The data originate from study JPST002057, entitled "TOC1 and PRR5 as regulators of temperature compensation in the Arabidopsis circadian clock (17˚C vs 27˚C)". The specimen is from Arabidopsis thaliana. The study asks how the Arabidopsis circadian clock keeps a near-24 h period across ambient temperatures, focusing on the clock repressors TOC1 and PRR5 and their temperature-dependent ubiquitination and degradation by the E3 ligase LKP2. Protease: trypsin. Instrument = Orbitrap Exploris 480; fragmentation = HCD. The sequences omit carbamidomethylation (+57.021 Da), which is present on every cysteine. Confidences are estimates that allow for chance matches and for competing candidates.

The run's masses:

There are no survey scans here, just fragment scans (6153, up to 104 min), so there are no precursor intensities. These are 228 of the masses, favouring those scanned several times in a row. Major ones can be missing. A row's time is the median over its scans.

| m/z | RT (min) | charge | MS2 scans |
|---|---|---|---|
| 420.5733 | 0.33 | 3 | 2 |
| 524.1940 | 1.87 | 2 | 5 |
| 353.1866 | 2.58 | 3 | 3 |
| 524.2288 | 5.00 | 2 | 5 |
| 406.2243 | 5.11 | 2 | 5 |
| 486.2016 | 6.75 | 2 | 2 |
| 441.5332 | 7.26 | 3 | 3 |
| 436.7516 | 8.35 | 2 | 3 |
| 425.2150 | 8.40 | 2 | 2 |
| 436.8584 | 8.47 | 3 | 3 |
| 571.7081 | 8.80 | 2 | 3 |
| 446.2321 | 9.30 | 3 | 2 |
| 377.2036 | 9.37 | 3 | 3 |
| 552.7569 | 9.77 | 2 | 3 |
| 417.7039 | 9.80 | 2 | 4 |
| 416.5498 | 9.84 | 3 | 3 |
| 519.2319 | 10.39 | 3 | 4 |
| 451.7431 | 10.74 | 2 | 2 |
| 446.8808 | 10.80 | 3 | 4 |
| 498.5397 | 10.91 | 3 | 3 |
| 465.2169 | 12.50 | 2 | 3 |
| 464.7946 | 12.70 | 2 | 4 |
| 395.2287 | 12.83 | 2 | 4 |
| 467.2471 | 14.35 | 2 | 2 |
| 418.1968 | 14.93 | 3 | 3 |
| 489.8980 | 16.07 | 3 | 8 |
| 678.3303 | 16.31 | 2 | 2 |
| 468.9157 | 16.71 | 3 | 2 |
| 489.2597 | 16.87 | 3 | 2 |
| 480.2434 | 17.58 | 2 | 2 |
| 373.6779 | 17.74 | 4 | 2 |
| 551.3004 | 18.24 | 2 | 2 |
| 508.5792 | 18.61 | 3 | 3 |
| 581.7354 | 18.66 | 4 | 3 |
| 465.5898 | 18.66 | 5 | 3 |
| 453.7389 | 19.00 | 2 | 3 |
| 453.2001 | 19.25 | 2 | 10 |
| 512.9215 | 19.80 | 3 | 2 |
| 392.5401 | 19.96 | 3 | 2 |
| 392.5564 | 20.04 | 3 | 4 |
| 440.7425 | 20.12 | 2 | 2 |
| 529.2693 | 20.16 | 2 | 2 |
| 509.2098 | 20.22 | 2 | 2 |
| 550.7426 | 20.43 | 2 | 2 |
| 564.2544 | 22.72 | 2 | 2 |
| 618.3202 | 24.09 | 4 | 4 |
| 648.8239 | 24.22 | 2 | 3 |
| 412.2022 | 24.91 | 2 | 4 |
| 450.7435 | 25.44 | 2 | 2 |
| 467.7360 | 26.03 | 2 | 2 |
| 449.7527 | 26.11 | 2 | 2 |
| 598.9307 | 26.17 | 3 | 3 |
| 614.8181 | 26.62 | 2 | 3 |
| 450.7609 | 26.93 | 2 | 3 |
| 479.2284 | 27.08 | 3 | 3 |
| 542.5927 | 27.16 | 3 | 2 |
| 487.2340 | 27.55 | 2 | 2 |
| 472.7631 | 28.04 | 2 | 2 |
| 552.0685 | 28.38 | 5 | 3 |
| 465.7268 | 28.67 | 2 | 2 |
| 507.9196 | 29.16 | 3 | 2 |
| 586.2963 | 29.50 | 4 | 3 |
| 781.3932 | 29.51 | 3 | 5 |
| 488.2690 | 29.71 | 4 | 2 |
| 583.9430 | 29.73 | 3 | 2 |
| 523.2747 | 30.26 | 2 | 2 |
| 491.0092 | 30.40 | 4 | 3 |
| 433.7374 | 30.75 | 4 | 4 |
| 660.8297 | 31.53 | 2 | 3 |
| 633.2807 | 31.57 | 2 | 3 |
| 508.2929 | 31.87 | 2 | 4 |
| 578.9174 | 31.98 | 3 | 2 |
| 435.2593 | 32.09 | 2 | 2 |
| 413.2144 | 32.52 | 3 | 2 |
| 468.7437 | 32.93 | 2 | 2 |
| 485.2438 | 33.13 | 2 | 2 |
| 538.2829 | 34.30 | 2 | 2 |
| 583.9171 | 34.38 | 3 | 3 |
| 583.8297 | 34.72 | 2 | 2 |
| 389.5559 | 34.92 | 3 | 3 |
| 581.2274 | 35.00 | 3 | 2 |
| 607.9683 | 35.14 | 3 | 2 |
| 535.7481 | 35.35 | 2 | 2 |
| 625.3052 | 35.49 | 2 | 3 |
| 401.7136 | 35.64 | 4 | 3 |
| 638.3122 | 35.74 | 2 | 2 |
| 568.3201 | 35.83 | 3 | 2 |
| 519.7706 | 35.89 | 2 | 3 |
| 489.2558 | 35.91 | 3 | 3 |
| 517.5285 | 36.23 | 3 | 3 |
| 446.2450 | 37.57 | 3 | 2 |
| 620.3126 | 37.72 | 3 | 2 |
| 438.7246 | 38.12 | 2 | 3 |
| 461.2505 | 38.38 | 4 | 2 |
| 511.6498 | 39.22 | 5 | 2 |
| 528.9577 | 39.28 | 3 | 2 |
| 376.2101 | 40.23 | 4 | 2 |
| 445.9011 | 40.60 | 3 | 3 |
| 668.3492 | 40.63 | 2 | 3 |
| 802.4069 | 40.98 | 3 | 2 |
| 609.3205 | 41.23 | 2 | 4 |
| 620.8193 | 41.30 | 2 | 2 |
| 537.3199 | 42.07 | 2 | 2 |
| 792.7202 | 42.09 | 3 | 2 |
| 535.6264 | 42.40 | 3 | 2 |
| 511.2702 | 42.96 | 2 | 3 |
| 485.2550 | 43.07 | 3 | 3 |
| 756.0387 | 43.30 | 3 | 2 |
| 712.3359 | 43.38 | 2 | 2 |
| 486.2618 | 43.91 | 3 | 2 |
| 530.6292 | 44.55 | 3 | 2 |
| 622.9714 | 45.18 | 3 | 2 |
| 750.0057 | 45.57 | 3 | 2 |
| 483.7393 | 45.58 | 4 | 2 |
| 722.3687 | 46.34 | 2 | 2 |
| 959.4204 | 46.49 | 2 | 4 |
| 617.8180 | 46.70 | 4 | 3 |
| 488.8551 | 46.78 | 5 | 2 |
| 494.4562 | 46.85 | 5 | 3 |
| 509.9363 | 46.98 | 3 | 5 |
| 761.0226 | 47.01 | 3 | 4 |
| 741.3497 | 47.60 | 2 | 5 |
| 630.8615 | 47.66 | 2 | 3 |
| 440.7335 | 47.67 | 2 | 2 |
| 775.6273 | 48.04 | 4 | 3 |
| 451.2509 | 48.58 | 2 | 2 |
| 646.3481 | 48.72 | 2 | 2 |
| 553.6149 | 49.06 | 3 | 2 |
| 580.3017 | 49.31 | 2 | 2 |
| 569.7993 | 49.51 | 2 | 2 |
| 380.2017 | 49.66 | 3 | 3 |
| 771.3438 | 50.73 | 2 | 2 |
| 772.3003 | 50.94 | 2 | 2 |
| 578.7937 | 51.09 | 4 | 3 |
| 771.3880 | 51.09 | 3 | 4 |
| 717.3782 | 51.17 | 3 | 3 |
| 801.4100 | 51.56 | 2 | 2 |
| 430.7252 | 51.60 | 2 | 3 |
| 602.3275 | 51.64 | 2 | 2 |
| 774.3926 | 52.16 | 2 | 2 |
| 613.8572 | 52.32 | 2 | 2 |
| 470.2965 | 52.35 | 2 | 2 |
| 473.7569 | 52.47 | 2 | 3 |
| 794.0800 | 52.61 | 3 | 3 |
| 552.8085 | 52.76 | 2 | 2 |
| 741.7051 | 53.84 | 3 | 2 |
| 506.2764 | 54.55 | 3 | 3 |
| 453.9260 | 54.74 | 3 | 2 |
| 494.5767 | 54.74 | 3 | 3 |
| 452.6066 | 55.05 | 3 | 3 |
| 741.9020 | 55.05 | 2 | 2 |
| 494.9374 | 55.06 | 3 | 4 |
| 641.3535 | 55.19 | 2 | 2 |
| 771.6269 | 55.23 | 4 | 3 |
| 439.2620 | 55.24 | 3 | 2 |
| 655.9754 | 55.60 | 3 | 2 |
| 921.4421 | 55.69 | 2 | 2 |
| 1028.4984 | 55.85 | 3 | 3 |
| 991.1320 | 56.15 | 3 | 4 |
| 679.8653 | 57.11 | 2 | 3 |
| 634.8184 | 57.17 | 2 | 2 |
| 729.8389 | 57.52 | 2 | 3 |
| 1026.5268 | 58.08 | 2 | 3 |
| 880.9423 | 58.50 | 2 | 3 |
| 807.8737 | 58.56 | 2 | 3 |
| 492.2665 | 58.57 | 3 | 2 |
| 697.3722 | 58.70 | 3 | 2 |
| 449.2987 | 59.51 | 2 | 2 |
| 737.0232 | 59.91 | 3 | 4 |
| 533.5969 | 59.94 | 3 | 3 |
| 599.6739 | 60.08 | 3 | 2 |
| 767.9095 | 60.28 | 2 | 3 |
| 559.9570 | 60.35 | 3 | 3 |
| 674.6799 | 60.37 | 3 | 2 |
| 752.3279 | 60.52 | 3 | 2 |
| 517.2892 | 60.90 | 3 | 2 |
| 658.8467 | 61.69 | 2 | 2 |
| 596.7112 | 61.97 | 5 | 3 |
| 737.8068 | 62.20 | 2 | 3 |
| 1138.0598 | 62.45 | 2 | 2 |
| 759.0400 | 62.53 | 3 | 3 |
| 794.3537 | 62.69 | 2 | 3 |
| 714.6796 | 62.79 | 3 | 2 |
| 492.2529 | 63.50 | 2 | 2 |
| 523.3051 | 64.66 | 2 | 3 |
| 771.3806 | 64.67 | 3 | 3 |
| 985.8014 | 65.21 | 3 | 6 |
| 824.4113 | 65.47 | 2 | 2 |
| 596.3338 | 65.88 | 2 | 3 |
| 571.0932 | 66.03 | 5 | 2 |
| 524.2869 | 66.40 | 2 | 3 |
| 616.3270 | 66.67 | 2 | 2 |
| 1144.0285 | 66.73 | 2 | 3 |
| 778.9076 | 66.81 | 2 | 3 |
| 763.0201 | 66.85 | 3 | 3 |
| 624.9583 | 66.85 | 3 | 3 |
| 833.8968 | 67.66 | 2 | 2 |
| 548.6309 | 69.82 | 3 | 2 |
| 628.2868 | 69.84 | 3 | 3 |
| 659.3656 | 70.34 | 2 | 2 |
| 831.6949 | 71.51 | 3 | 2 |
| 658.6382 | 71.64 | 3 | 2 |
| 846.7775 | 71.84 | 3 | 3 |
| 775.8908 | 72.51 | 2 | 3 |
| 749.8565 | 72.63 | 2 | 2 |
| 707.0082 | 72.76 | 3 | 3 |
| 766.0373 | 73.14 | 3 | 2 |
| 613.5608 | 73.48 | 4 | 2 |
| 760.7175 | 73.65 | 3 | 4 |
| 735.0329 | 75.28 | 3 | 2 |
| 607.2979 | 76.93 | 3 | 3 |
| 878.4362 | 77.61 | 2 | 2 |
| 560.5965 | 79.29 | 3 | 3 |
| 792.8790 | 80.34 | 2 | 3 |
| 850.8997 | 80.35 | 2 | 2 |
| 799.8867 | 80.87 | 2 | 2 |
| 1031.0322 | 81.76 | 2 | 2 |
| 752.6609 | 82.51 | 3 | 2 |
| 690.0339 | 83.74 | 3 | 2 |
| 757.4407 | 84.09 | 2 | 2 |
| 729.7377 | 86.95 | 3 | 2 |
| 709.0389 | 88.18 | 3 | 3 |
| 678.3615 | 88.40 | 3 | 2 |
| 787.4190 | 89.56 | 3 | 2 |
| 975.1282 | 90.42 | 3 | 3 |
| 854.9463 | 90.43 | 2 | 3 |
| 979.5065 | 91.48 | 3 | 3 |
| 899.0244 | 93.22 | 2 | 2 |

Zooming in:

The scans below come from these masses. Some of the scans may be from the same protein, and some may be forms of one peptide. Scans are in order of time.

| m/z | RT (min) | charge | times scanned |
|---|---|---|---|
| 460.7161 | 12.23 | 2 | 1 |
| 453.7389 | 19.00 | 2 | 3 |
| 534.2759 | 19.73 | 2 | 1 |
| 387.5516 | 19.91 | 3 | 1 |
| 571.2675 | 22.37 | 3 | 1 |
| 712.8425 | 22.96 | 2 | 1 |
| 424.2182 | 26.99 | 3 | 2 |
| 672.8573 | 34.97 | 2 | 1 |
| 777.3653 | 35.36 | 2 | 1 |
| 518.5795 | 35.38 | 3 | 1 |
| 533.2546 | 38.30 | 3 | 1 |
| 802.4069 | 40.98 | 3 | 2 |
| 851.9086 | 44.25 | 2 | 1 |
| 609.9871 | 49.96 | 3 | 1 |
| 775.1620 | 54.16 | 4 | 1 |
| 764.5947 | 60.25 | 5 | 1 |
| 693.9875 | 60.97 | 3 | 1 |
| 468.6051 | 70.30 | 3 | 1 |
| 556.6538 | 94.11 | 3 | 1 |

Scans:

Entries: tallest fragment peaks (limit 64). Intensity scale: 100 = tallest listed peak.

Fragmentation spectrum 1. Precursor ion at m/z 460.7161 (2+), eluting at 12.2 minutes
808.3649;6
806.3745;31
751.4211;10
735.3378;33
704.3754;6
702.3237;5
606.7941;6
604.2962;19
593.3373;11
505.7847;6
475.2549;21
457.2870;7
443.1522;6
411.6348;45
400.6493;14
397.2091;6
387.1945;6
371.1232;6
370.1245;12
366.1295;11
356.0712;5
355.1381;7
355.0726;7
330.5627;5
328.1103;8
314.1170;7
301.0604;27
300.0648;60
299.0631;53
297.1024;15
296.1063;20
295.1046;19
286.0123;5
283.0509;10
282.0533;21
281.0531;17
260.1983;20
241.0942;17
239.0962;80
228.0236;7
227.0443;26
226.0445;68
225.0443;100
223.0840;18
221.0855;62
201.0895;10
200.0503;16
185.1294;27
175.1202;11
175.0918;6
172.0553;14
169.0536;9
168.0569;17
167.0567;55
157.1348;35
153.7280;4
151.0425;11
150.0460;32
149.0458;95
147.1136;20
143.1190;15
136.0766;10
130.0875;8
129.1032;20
Putative IDs: unidentified

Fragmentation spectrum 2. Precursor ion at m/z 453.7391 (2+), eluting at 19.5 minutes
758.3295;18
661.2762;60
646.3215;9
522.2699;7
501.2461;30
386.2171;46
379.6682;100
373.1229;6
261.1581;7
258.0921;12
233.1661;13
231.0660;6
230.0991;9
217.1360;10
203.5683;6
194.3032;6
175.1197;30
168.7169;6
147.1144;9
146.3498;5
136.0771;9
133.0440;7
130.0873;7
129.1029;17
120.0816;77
Putative IDs:
- FLEQQNK 0.55
- another sequence or form 0.45
Fragment matches: 147.1144 y1 +K; 261.1581 b2 +FL; 646.3215 b5 +EQQ; 129.1029 y1-H2O; 130.0873 y1-NH3; 233.1661 a2; 120.0816 imm(F)

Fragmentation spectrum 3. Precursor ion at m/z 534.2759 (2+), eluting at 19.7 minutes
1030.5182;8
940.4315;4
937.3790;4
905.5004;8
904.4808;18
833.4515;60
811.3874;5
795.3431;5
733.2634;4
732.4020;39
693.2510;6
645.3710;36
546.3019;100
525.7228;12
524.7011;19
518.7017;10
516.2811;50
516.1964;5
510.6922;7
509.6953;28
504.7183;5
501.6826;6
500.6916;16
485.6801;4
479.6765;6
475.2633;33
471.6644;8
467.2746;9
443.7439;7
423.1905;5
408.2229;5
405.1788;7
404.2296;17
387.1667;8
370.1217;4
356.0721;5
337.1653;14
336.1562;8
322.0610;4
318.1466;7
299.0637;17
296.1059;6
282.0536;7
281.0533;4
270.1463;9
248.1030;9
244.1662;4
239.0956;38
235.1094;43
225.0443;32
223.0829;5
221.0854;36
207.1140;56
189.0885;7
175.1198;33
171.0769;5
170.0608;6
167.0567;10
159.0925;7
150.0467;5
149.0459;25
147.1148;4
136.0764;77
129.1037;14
Putative IDs:
- YATSVAASAAR 0.99
Source protein: Protein TIME FOR COFFEE (TIC, Q94KE2)
Fragment matches: 175.1198 y1 +R; 404.2296 y4 +SAA; 475.2633 y5 +A; 546.3019 y6 +A; 645.3710 y7 +V; 732.4020 y8 +S; 833.4515 y9 +T; 904.4808 y10 +A; 235.1094 b2 +YA; 336.1562 b3 +T; 423.1905 b4 +S; 408.2229 y9-H2O²⁺; 443.7439 y10-H2O²⁺; 318.1466 b3-H2O; 405.1788 b4-H2O; 207.1140 a2; 171.0769 internal TS-H2O; 189.0885 internal TS; 136.0764 imm(Y)

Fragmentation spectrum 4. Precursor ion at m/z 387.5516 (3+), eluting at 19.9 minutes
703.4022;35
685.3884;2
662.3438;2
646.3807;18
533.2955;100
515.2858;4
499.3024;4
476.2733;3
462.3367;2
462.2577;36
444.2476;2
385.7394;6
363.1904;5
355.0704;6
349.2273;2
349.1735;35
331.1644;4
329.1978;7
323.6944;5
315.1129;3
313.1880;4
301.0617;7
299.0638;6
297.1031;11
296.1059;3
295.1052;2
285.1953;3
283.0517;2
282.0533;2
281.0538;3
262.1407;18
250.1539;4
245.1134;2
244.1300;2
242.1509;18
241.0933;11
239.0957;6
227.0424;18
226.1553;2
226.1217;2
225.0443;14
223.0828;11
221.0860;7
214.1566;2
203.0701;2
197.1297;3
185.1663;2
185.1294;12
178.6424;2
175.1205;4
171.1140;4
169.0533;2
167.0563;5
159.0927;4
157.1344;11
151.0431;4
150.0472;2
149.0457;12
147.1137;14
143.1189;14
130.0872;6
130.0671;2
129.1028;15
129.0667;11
Putative IDs:
- RKVDWLTDK 0.85
- another sequence or form 0.15
Source protein: Eukaryotic initiation factor 4A-1 (EIF4A1, P41376) (or a close relative)
Fragment matches: 147.1137 y1 +K; 262.1407 y2 +D; 363.1904 y3 +T; 476.2733 y4 +L; 499.3024 b4; 250.1539 b4²⁺; 685.3884 b5 +W; 129.1028 y1-H2O; 130.0872 y1-NH3; 244.1300 y2-H2O; 245.1134 y2-NH3; 159.0927 imm(W)

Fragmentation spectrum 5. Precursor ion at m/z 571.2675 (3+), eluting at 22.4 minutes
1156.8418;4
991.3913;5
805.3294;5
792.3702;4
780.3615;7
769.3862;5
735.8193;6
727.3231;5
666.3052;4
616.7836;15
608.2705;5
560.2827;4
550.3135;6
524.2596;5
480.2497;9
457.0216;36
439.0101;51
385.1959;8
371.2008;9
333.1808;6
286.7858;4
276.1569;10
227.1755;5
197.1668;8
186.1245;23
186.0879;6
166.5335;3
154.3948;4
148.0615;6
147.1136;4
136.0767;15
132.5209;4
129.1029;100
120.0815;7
Putative IDs:
- KLESSSHYNADFGKE 0.99
Source protein: 26S proteasome regulatory subunit 10B homolog A (RPT4A, Q9SEI3) (or a close relative)
Fragment matches: 148.0615 y1 +E; 276.1569 y2 +K; 333.1808 y3 +G; 480.2497 y4 +F; 666.3052 y6 +AD; 780.3615 y7 +N; 735.8193 y13²⁺; 792.3702 y14²⁺ +L; 769.3862 b7; 385.1959 b7²⁺; 616.7836 b11²⁺; 608.2705 b11-NH3²⁺; 120.0815 imm(F); 136.0767 imm(Y)

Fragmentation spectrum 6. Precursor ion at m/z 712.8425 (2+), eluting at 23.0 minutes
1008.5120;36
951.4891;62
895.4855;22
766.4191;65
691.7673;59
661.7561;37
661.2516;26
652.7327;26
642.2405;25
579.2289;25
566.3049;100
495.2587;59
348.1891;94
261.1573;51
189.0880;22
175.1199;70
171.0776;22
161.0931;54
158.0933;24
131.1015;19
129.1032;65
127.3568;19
Putative IDs:
- TSGGNGGQSIAFSNK 0.99
Source protein: Protein TIME FOR COFFEE (TIC, Q94KE2)
Fragment matches: 261.1573 y2 +NK; 348.1891 y3 +S; 495.2587 y4 +F; 766.4191 y7 +SIA; 951.4891 y9 +GQ; 1008.5120 y10 +G; 189.0880 b2 +TS; 129.1032 y1-H2O; 171.0776 b2-H2O; 161.0931 a2

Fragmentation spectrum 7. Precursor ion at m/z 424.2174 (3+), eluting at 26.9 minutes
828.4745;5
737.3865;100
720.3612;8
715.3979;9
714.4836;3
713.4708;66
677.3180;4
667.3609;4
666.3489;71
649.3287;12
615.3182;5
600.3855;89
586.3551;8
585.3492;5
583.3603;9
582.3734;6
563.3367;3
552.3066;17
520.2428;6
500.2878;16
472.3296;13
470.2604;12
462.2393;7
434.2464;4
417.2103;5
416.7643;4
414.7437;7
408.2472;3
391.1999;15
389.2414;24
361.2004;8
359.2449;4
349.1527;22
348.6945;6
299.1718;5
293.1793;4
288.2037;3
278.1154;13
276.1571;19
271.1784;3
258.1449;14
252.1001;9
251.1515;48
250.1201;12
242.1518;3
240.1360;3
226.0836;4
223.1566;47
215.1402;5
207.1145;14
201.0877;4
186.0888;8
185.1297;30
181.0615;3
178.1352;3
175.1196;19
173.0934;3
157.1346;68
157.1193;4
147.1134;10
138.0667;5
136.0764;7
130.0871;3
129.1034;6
Putative IDs: none found

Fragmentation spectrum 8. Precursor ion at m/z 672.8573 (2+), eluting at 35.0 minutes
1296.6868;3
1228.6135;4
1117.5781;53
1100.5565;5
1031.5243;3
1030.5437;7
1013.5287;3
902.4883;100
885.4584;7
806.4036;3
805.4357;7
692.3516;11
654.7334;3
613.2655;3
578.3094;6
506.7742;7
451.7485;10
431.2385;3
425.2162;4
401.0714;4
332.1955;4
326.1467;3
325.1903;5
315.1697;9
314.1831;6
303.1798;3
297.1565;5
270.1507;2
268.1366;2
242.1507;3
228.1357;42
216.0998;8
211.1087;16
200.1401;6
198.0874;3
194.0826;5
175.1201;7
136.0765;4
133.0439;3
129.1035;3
Putative IDs:
- VQSQPLNFQQR 0.99
Source protein: Protein TIME FOR COFFEE (TIC, Q94KE2)
Fragment matches: 175.1201 y1 +R; 303.1798 y2 +Q; 431.2385 y3 +Q; 578.3094 y4 +F; 692.3516 y5 +N; 805.4357 y6 +L; 902.4883 y7 +P; 451.7485 y7²⁺; 1030.5437 y8 +Q; 1117.5781 y9 +S; 228.1357 b2 +VQ; 315.1697 b3 +S; 885.4584 y7-NH3; 1013.5287 y8-NH3; 1100.5565 y9-NH3; 1228.6135 y10-NH3; 211.1087 b2-NH3; 297.1565 b3-H2O; 425.2162 b4-H2O; 200.1401 a2; 198.0874 internal QS-H2O; 216.0998 internal QS; 325.1903 internal PLN

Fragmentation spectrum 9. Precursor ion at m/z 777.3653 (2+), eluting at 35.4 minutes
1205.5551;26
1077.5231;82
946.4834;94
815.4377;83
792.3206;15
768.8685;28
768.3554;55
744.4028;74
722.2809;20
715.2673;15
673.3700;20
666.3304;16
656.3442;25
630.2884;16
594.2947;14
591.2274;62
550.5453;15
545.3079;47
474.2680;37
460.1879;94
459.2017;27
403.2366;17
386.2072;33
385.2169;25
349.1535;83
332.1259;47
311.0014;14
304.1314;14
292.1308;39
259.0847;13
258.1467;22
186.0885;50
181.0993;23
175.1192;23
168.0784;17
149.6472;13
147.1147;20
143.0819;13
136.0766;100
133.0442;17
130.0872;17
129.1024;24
Putative IDs:
- QGYQMMAAQAAQQK 0.99
Source protein: Protein TIME FOR COFFEE (TIC, Q94KE2)
Fragment matches: 147.1147 y1 +K; 403.2366 y3 +QQ; 474.2680 y4 +A; 545.3079 y5 +A; 673.3700 y6 +Q; 744.4028 y7 +A; 815.4377 y8 +A; 946.4834 y9 +M; 1077.5231 y10 +M; 186.0885 b2 +QG; 349.1535 b3 +Y; 129.1024 y1-H2O; 130.0872 y1-NH3; 258.1467 y2-NH3; 386.2072 y3-NH3; 656.3442 y6-NH3; 168.0784 b2-H2O; 332.1259 b3-NH3; 459.2017 b4-H2O; 460.1879 b4-NH3; 591.2274 b5-NH3; 722.2809 b6-NH3; 792.3206 b7-H2O; 768.3554 prec-H2O²⁺; 768.8685 prec-NH3²⁺; 143.0819 internal AA; 292.1308 internal YQ; 136.0766 imm(Y)

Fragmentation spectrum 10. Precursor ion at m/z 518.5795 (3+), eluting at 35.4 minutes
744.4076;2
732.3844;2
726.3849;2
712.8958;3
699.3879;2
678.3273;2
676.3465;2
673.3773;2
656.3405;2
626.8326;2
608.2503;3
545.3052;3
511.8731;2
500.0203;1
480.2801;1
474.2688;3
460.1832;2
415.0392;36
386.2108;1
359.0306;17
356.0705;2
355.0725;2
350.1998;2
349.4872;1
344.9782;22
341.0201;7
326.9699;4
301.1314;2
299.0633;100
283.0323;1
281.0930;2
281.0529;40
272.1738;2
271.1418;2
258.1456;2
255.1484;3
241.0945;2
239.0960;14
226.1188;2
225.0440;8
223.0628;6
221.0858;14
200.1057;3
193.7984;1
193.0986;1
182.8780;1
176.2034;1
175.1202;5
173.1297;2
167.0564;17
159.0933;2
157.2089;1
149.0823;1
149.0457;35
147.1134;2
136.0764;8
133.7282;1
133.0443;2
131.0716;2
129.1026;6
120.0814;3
Same neutral mass as scan 9, in a different charge state and at about the same time. The peaks in common include that scan's y1, y4, y5 and y7.
Putative IDs:
- QGYQMMAAQAAQQK 0.90
Source protein: Protein TIME FOR COFFEE (TIC, Q94KE2)
Fragment matches: 147.1134 y1 +K; 474.2688 y4 +AQQ; 545.3052 y5 +A; 744.4076 y7 +AQ; 608.2503 b5; 129.1026 y1-H2O; 258.1456 y2-NH3; 656.3405 y6-NH3; 460.1832 b4-NH3; 136.0764 imm(Y)

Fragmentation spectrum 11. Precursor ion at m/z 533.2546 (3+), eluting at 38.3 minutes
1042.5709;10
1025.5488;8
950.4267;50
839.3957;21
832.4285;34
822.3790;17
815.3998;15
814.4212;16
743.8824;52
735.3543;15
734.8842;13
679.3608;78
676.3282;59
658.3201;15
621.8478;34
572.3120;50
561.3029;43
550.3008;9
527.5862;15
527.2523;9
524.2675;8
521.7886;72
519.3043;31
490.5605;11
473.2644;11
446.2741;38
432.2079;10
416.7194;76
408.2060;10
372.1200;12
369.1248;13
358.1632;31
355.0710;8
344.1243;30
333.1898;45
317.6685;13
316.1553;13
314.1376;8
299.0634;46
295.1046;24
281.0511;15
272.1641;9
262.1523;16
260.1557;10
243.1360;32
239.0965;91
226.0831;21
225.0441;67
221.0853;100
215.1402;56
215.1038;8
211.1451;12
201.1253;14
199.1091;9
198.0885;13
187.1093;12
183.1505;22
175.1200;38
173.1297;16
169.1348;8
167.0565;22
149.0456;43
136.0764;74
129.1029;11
Putative IDs: no reliable match

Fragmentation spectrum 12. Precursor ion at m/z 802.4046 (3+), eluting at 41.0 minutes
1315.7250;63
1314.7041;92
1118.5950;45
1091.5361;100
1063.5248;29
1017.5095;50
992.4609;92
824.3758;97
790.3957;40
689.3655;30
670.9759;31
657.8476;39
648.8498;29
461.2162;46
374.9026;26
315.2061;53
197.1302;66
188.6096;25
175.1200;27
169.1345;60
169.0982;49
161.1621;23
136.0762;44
Putative IDs:
- HQQQSGSAPAVPVTGAVTATSDPAK 0.90
Source protein: Protein TIME FOR COFFEE (TIC, Q94KE2)
Fragment matches: 315.2061 y3 +PAK; 689.3655 y7; 790.3957 y8 +T; 1017.5095 y11 +GAV; 1118.5950 y12 +T; 1314.7041 y14 +PV; 657.8476 y14²⁺; 824.3758 b8; 461.2162 b9²⁺ +P; 992.4609 b10 +A; 1091.5361 b11 +V; 648.8498 y14-H2O²⁺; 169.0982 internal AP; 169.1345 internal VP-CO; 197.1302 internal VP

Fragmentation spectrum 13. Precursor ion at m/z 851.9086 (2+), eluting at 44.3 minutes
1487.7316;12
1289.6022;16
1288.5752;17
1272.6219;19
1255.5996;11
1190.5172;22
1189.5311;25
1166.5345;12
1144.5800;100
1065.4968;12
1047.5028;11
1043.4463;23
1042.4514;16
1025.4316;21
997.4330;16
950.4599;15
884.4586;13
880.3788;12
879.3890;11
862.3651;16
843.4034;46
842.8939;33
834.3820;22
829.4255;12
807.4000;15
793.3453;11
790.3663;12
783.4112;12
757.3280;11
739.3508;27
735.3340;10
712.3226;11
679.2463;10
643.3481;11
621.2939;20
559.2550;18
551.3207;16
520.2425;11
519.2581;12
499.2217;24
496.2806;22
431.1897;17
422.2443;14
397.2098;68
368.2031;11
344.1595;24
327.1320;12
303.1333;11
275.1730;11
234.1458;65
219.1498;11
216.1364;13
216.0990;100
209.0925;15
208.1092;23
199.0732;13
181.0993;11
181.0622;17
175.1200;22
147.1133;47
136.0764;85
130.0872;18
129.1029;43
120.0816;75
Putative IDs:
- SQSQQPYTTMYLQK 0.99
Source protein: Protein TIME FOR COFFEE (TIC, Q94KE2)
Fragment matches: 147.1133 y1 +K; 275.1730 y2 +Q; 551.3207 y4 +YL; 783.4112 y6 +TM; 884.4586 y7 +T; 1144.5800 y9 +PY; 1272.6219 y10 +Q; 1487.7316 y12 +SQ; 216.0990 b2 +SQ; 303.1333 b3 +S; 431.1897 b4 +Q; 559.2550 b5 +Q; 129.1029 y1-H2O; 130.0872 y1-NH3; 1255.5996 y10-NH3; 199.0732 b2-NH3; 843.4034 prec-NH3²⁺; 344.1595 internal QSQ; 757.3280 internal PYTTMY; 136.0764 imm(Y)

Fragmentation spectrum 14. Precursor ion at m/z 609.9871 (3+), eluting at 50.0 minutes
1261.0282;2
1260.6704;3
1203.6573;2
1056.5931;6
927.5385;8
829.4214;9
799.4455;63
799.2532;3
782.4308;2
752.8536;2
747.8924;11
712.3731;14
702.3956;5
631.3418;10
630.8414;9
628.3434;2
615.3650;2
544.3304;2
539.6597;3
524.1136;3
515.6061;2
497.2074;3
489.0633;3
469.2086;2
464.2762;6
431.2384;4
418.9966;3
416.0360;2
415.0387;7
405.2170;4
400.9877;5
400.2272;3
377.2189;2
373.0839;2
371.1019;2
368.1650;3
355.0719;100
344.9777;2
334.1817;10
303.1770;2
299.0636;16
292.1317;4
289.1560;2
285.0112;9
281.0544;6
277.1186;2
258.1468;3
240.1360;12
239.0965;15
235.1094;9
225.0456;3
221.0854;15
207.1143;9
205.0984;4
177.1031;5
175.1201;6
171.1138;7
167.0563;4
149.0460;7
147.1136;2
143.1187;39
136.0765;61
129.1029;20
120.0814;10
Putative IDs:
- GIYAYGFEKPSAIQQR 0.99
Source protein: Eukaryotic initiation factor 4A-1 (EIF4A1, P41376) (or a close relative)
Fragment matches: 175.1201 y1 +R; 303.1770 y2 +Q; 431.2384 y3 +Q; 544.3304 y4 +I; 615.3650 y5 +A; 702.3956 y6 +S; 799.4455 y7 +P; 400.2272 y7²⁺; 927.5385 y8 +K; 464.2762 y8²⁺; 1056.5931 y9 +E; 1203.6573 y10 +F; 1260.6704 y11 +G; 630.8414 y11²⁺; 712.3731 y12²⁺ +Y; 747.8924 y13²⁺ +A; 829.4214 y14²⁺ +Y; 171.1138 b2 +GI; 334.1817 b3 +Y; 405.2170 b4 +A; 782.4308 y7-NH3; 143.1187 a2; 377.2189 a4; 177.1031 internal GF-CO; 205.0984 internal GF; 207.1143 internal YA-CO; 235.1094 internal YA; 240.1360 internal EK-H2O; 258.1468 internal EK; 277.1186 internal FE; 292.1317 internal AYG; 368.1650 internal YGF; 497.2074 internal YGFE; 120.0814 imm(F); 136.0765 imm(Y); 631.3418 y11²⁺ isotope

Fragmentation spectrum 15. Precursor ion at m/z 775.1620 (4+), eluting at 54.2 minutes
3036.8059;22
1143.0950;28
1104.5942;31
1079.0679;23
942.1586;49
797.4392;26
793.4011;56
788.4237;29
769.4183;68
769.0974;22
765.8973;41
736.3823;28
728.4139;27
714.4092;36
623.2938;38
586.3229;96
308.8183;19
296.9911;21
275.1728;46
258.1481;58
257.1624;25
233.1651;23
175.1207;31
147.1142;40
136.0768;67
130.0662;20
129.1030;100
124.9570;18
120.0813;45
Putative IDs:
- TQQHQLGPPGFTNVHAVSSAVQVKPVDQK 0.90
Source protein: Protein TIME FOR COFFEE (TIC, Q94KE2)
Fragment matches: 147.1142 y1 +K; 275.1728 y2 +Q; 586.3229 y5 +PVD; 714.4092 y6 +K; 728.4139 y14²⁺; 1104.5942 y21²⁺; 769.0974 y22³⁺ +P; 623.2938 b5; 736.3823 b6 +L; 793.4011 b7 +G; 1079.0679 b21²⁺; 1143.0950 b22²⁺ +Q; 129.1030 y1-H2O; 257.1624 y2-H2O; 258.1481 y2-NH3; 788.4237 y15-NH3²⁺; 120.0813 imm(F)

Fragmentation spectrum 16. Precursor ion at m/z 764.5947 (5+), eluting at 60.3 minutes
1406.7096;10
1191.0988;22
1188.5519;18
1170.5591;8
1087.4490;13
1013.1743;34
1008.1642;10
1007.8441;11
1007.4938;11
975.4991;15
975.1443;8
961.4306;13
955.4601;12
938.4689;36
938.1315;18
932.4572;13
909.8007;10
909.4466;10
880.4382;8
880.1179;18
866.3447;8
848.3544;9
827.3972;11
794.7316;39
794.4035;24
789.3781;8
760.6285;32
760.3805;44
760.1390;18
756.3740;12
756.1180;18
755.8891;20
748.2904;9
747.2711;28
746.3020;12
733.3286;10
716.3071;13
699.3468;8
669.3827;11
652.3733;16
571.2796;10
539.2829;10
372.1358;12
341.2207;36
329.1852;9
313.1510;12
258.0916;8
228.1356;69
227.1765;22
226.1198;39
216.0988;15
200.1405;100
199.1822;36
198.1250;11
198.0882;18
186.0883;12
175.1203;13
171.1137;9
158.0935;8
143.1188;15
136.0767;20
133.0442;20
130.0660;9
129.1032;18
Putative IDs:
- LLNLGSALPQSSGSLPTSHHQQLLQQQQQQHMQR 0.90
Source protein: Protein TIME FOR COFFEE (TIC, Q94KE2)
Fragment matches: 175.1203 y1 +R; 571.2796 y4 +HMQ; 699.3468 y5 +Q; 827.3972 y6 +Q; 955.4601 y7 +Q; 1191.0988 y19²⁺; 794.4035 y19³⁺; 880.1179 y22³⁺ +GSL; 1406.7096 y24²⁺ +SS; 938.1315 y24³⁺; 1013.1743 y26³⁺ +PQ; 227.1765 b2 +LL; 341.2207 b3 +N; 158.0935 y1-NH3; 652.3733 b7-NH3; 199.1822 a2; 198.0882 internal GSA-H2O; 216.0988 internal GSA; 313.1510 internal PQS; 329.1852 internal LGSA; 794.7316 y19³⁺ isotope; 938.4689 y24³⁺ isotope

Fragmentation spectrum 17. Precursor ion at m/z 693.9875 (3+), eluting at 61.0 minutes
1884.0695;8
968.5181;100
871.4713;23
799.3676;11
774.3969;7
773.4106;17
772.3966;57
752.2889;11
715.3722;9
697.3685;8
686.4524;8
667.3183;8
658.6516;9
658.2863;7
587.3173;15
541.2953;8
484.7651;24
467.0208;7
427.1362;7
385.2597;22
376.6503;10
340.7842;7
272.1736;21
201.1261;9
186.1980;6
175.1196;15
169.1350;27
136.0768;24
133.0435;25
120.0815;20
Putative IDs:
- VFCCGQSCLPVGQSDIPR 0.99
Source protein: Casein kinase II subunit beta-3 (CKB3, O81275) (or a close relative)
Fragment matches: 175.1196 y1 +R; 272.1736 y2 +P; 385.2597 y3 +I; 587.3173 y5 +SD; 715.3722 y6 +Q; 772.3966 y7 +G; 871.4713 y8 +V; 968.5181 y9 +P; 484.7651 y9²⁺; 752.2889 b6; 697.3685 y6-H2O; 120.0815 imm(F); 133.0435 imm(C(cam))

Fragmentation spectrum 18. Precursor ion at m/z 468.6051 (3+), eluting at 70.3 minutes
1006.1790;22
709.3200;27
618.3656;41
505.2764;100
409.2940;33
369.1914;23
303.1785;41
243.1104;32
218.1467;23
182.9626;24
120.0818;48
Putative IDs:
- VNQAIFLLTTGAR 0.45
- VNQAIFLITTGAR 0.45
I/L variants: identical fragment masses.
Source protein: Small ribosomal subunit protein uS7z (RPS5A, Q9ZUT9) (or a close relative)
Fragment matches for the first candidate: 303.1785 y3 +GAR; 505.2764 y5 +TT; 618.3656 y6 +L; 243.1104 internal NQ; 120.0818 imm(F)

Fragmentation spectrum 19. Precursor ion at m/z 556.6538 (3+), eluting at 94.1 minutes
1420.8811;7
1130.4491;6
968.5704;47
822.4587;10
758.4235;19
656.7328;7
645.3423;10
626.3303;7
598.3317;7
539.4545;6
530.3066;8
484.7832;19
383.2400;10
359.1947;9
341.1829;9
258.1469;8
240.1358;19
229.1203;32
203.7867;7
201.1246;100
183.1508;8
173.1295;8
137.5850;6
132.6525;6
Putative IDs:
- DLLGSLTPILDFHVK 0.90
Source protein: Glucan endo-1,3-beta-glucosidase 10 (At5g42100, Q9FHX5)
Fragment matches: 383.2400 y3 +HVK; 530.3066 y4 +F; 645.3423 y5 +D; 758.4235 y6 +L; 968.5704 y8 +PI; 484.7832 y8²⁺; 229.1203 b2 +DL; 201.1246 a2; 240.1358 internal LGS-H2O; 258.1469 internal LGS; 359.1947 internal GSLT

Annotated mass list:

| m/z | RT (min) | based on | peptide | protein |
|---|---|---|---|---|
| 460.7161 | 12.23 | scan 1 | unassigned | - |
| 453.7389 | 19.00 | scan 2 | FLEQQNK (uncertain) | - |
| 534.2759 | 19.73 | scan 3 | YATSVAASAAR | TIC |
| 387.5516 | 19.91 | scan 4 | RKVDWLTDK | EIF4A1 (or a close relative) |
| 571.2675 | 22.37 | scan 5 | KLESSSHYNADFGKE | RPT4A (or a close relative) |
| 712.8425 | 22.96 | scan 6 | TSGGNGGQSIAFSNK | TIC |
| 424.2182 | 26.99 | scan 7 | unassigned | - |
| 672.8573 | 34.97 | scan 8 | VQSQPLNFQQR | TIC |
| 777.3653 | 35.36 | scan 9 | QGYQMMAAQAAQQK | TIC |
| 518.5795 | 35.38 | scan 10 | QGYQMMAAQAAQQK | TIC |
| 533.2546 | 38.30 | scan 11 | unassigned | - |
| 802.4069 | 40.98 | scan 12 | HQQQSGSAPAVPVTGAVTATSDPAK | TIC |
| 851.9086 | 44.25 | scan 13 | SQSQQPYTTMYLQK | TIC |
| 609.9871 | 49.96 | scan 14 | GIYAYGFEKPSAIQQR | EIF4A1 (or a close relative) |
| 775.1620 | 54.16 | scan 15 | TQQHQLGPPGFTNVHAVSSAVQVKPVDQK | TIC |
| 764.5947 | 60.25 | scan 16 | LLNLGSALPQSSGSLPTSHHQQLLQQQQQQHMQR | TIC |
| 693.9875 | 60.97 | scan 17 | VFCCGQSCLPVGQSDIPR | CKB3 (or a close relative) |
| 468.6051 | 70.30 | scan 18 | VNQAIFLLTTGAR (I or L uncertain) | RPS5A (or a close relative) |
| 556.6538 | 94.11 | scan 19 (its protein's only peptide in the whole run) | DLLGSLTPILDFHVK | At5g42100 (rests on one peptide) |

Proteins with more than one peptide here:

- Scans 3, 6, 8, 9, 10, 12, 13, 15 and 16: 8 peptides of Protein TIME FOR COFFEE (TIC, Q94KE2). These scans cover residues 934-944, 1068-1081, 1120-1134, 1157-1204, 1208-1218, 1473-1497 and 1517-1545 of its 1550 residues.
- Scans 4 and 14: 2 peptides of Eukaryotic initiation factor 4A-1 (EIF4A1, P41376). These scans cover residues 53-68 and 289-297 of its 412 residues. Each could also come from a close relative.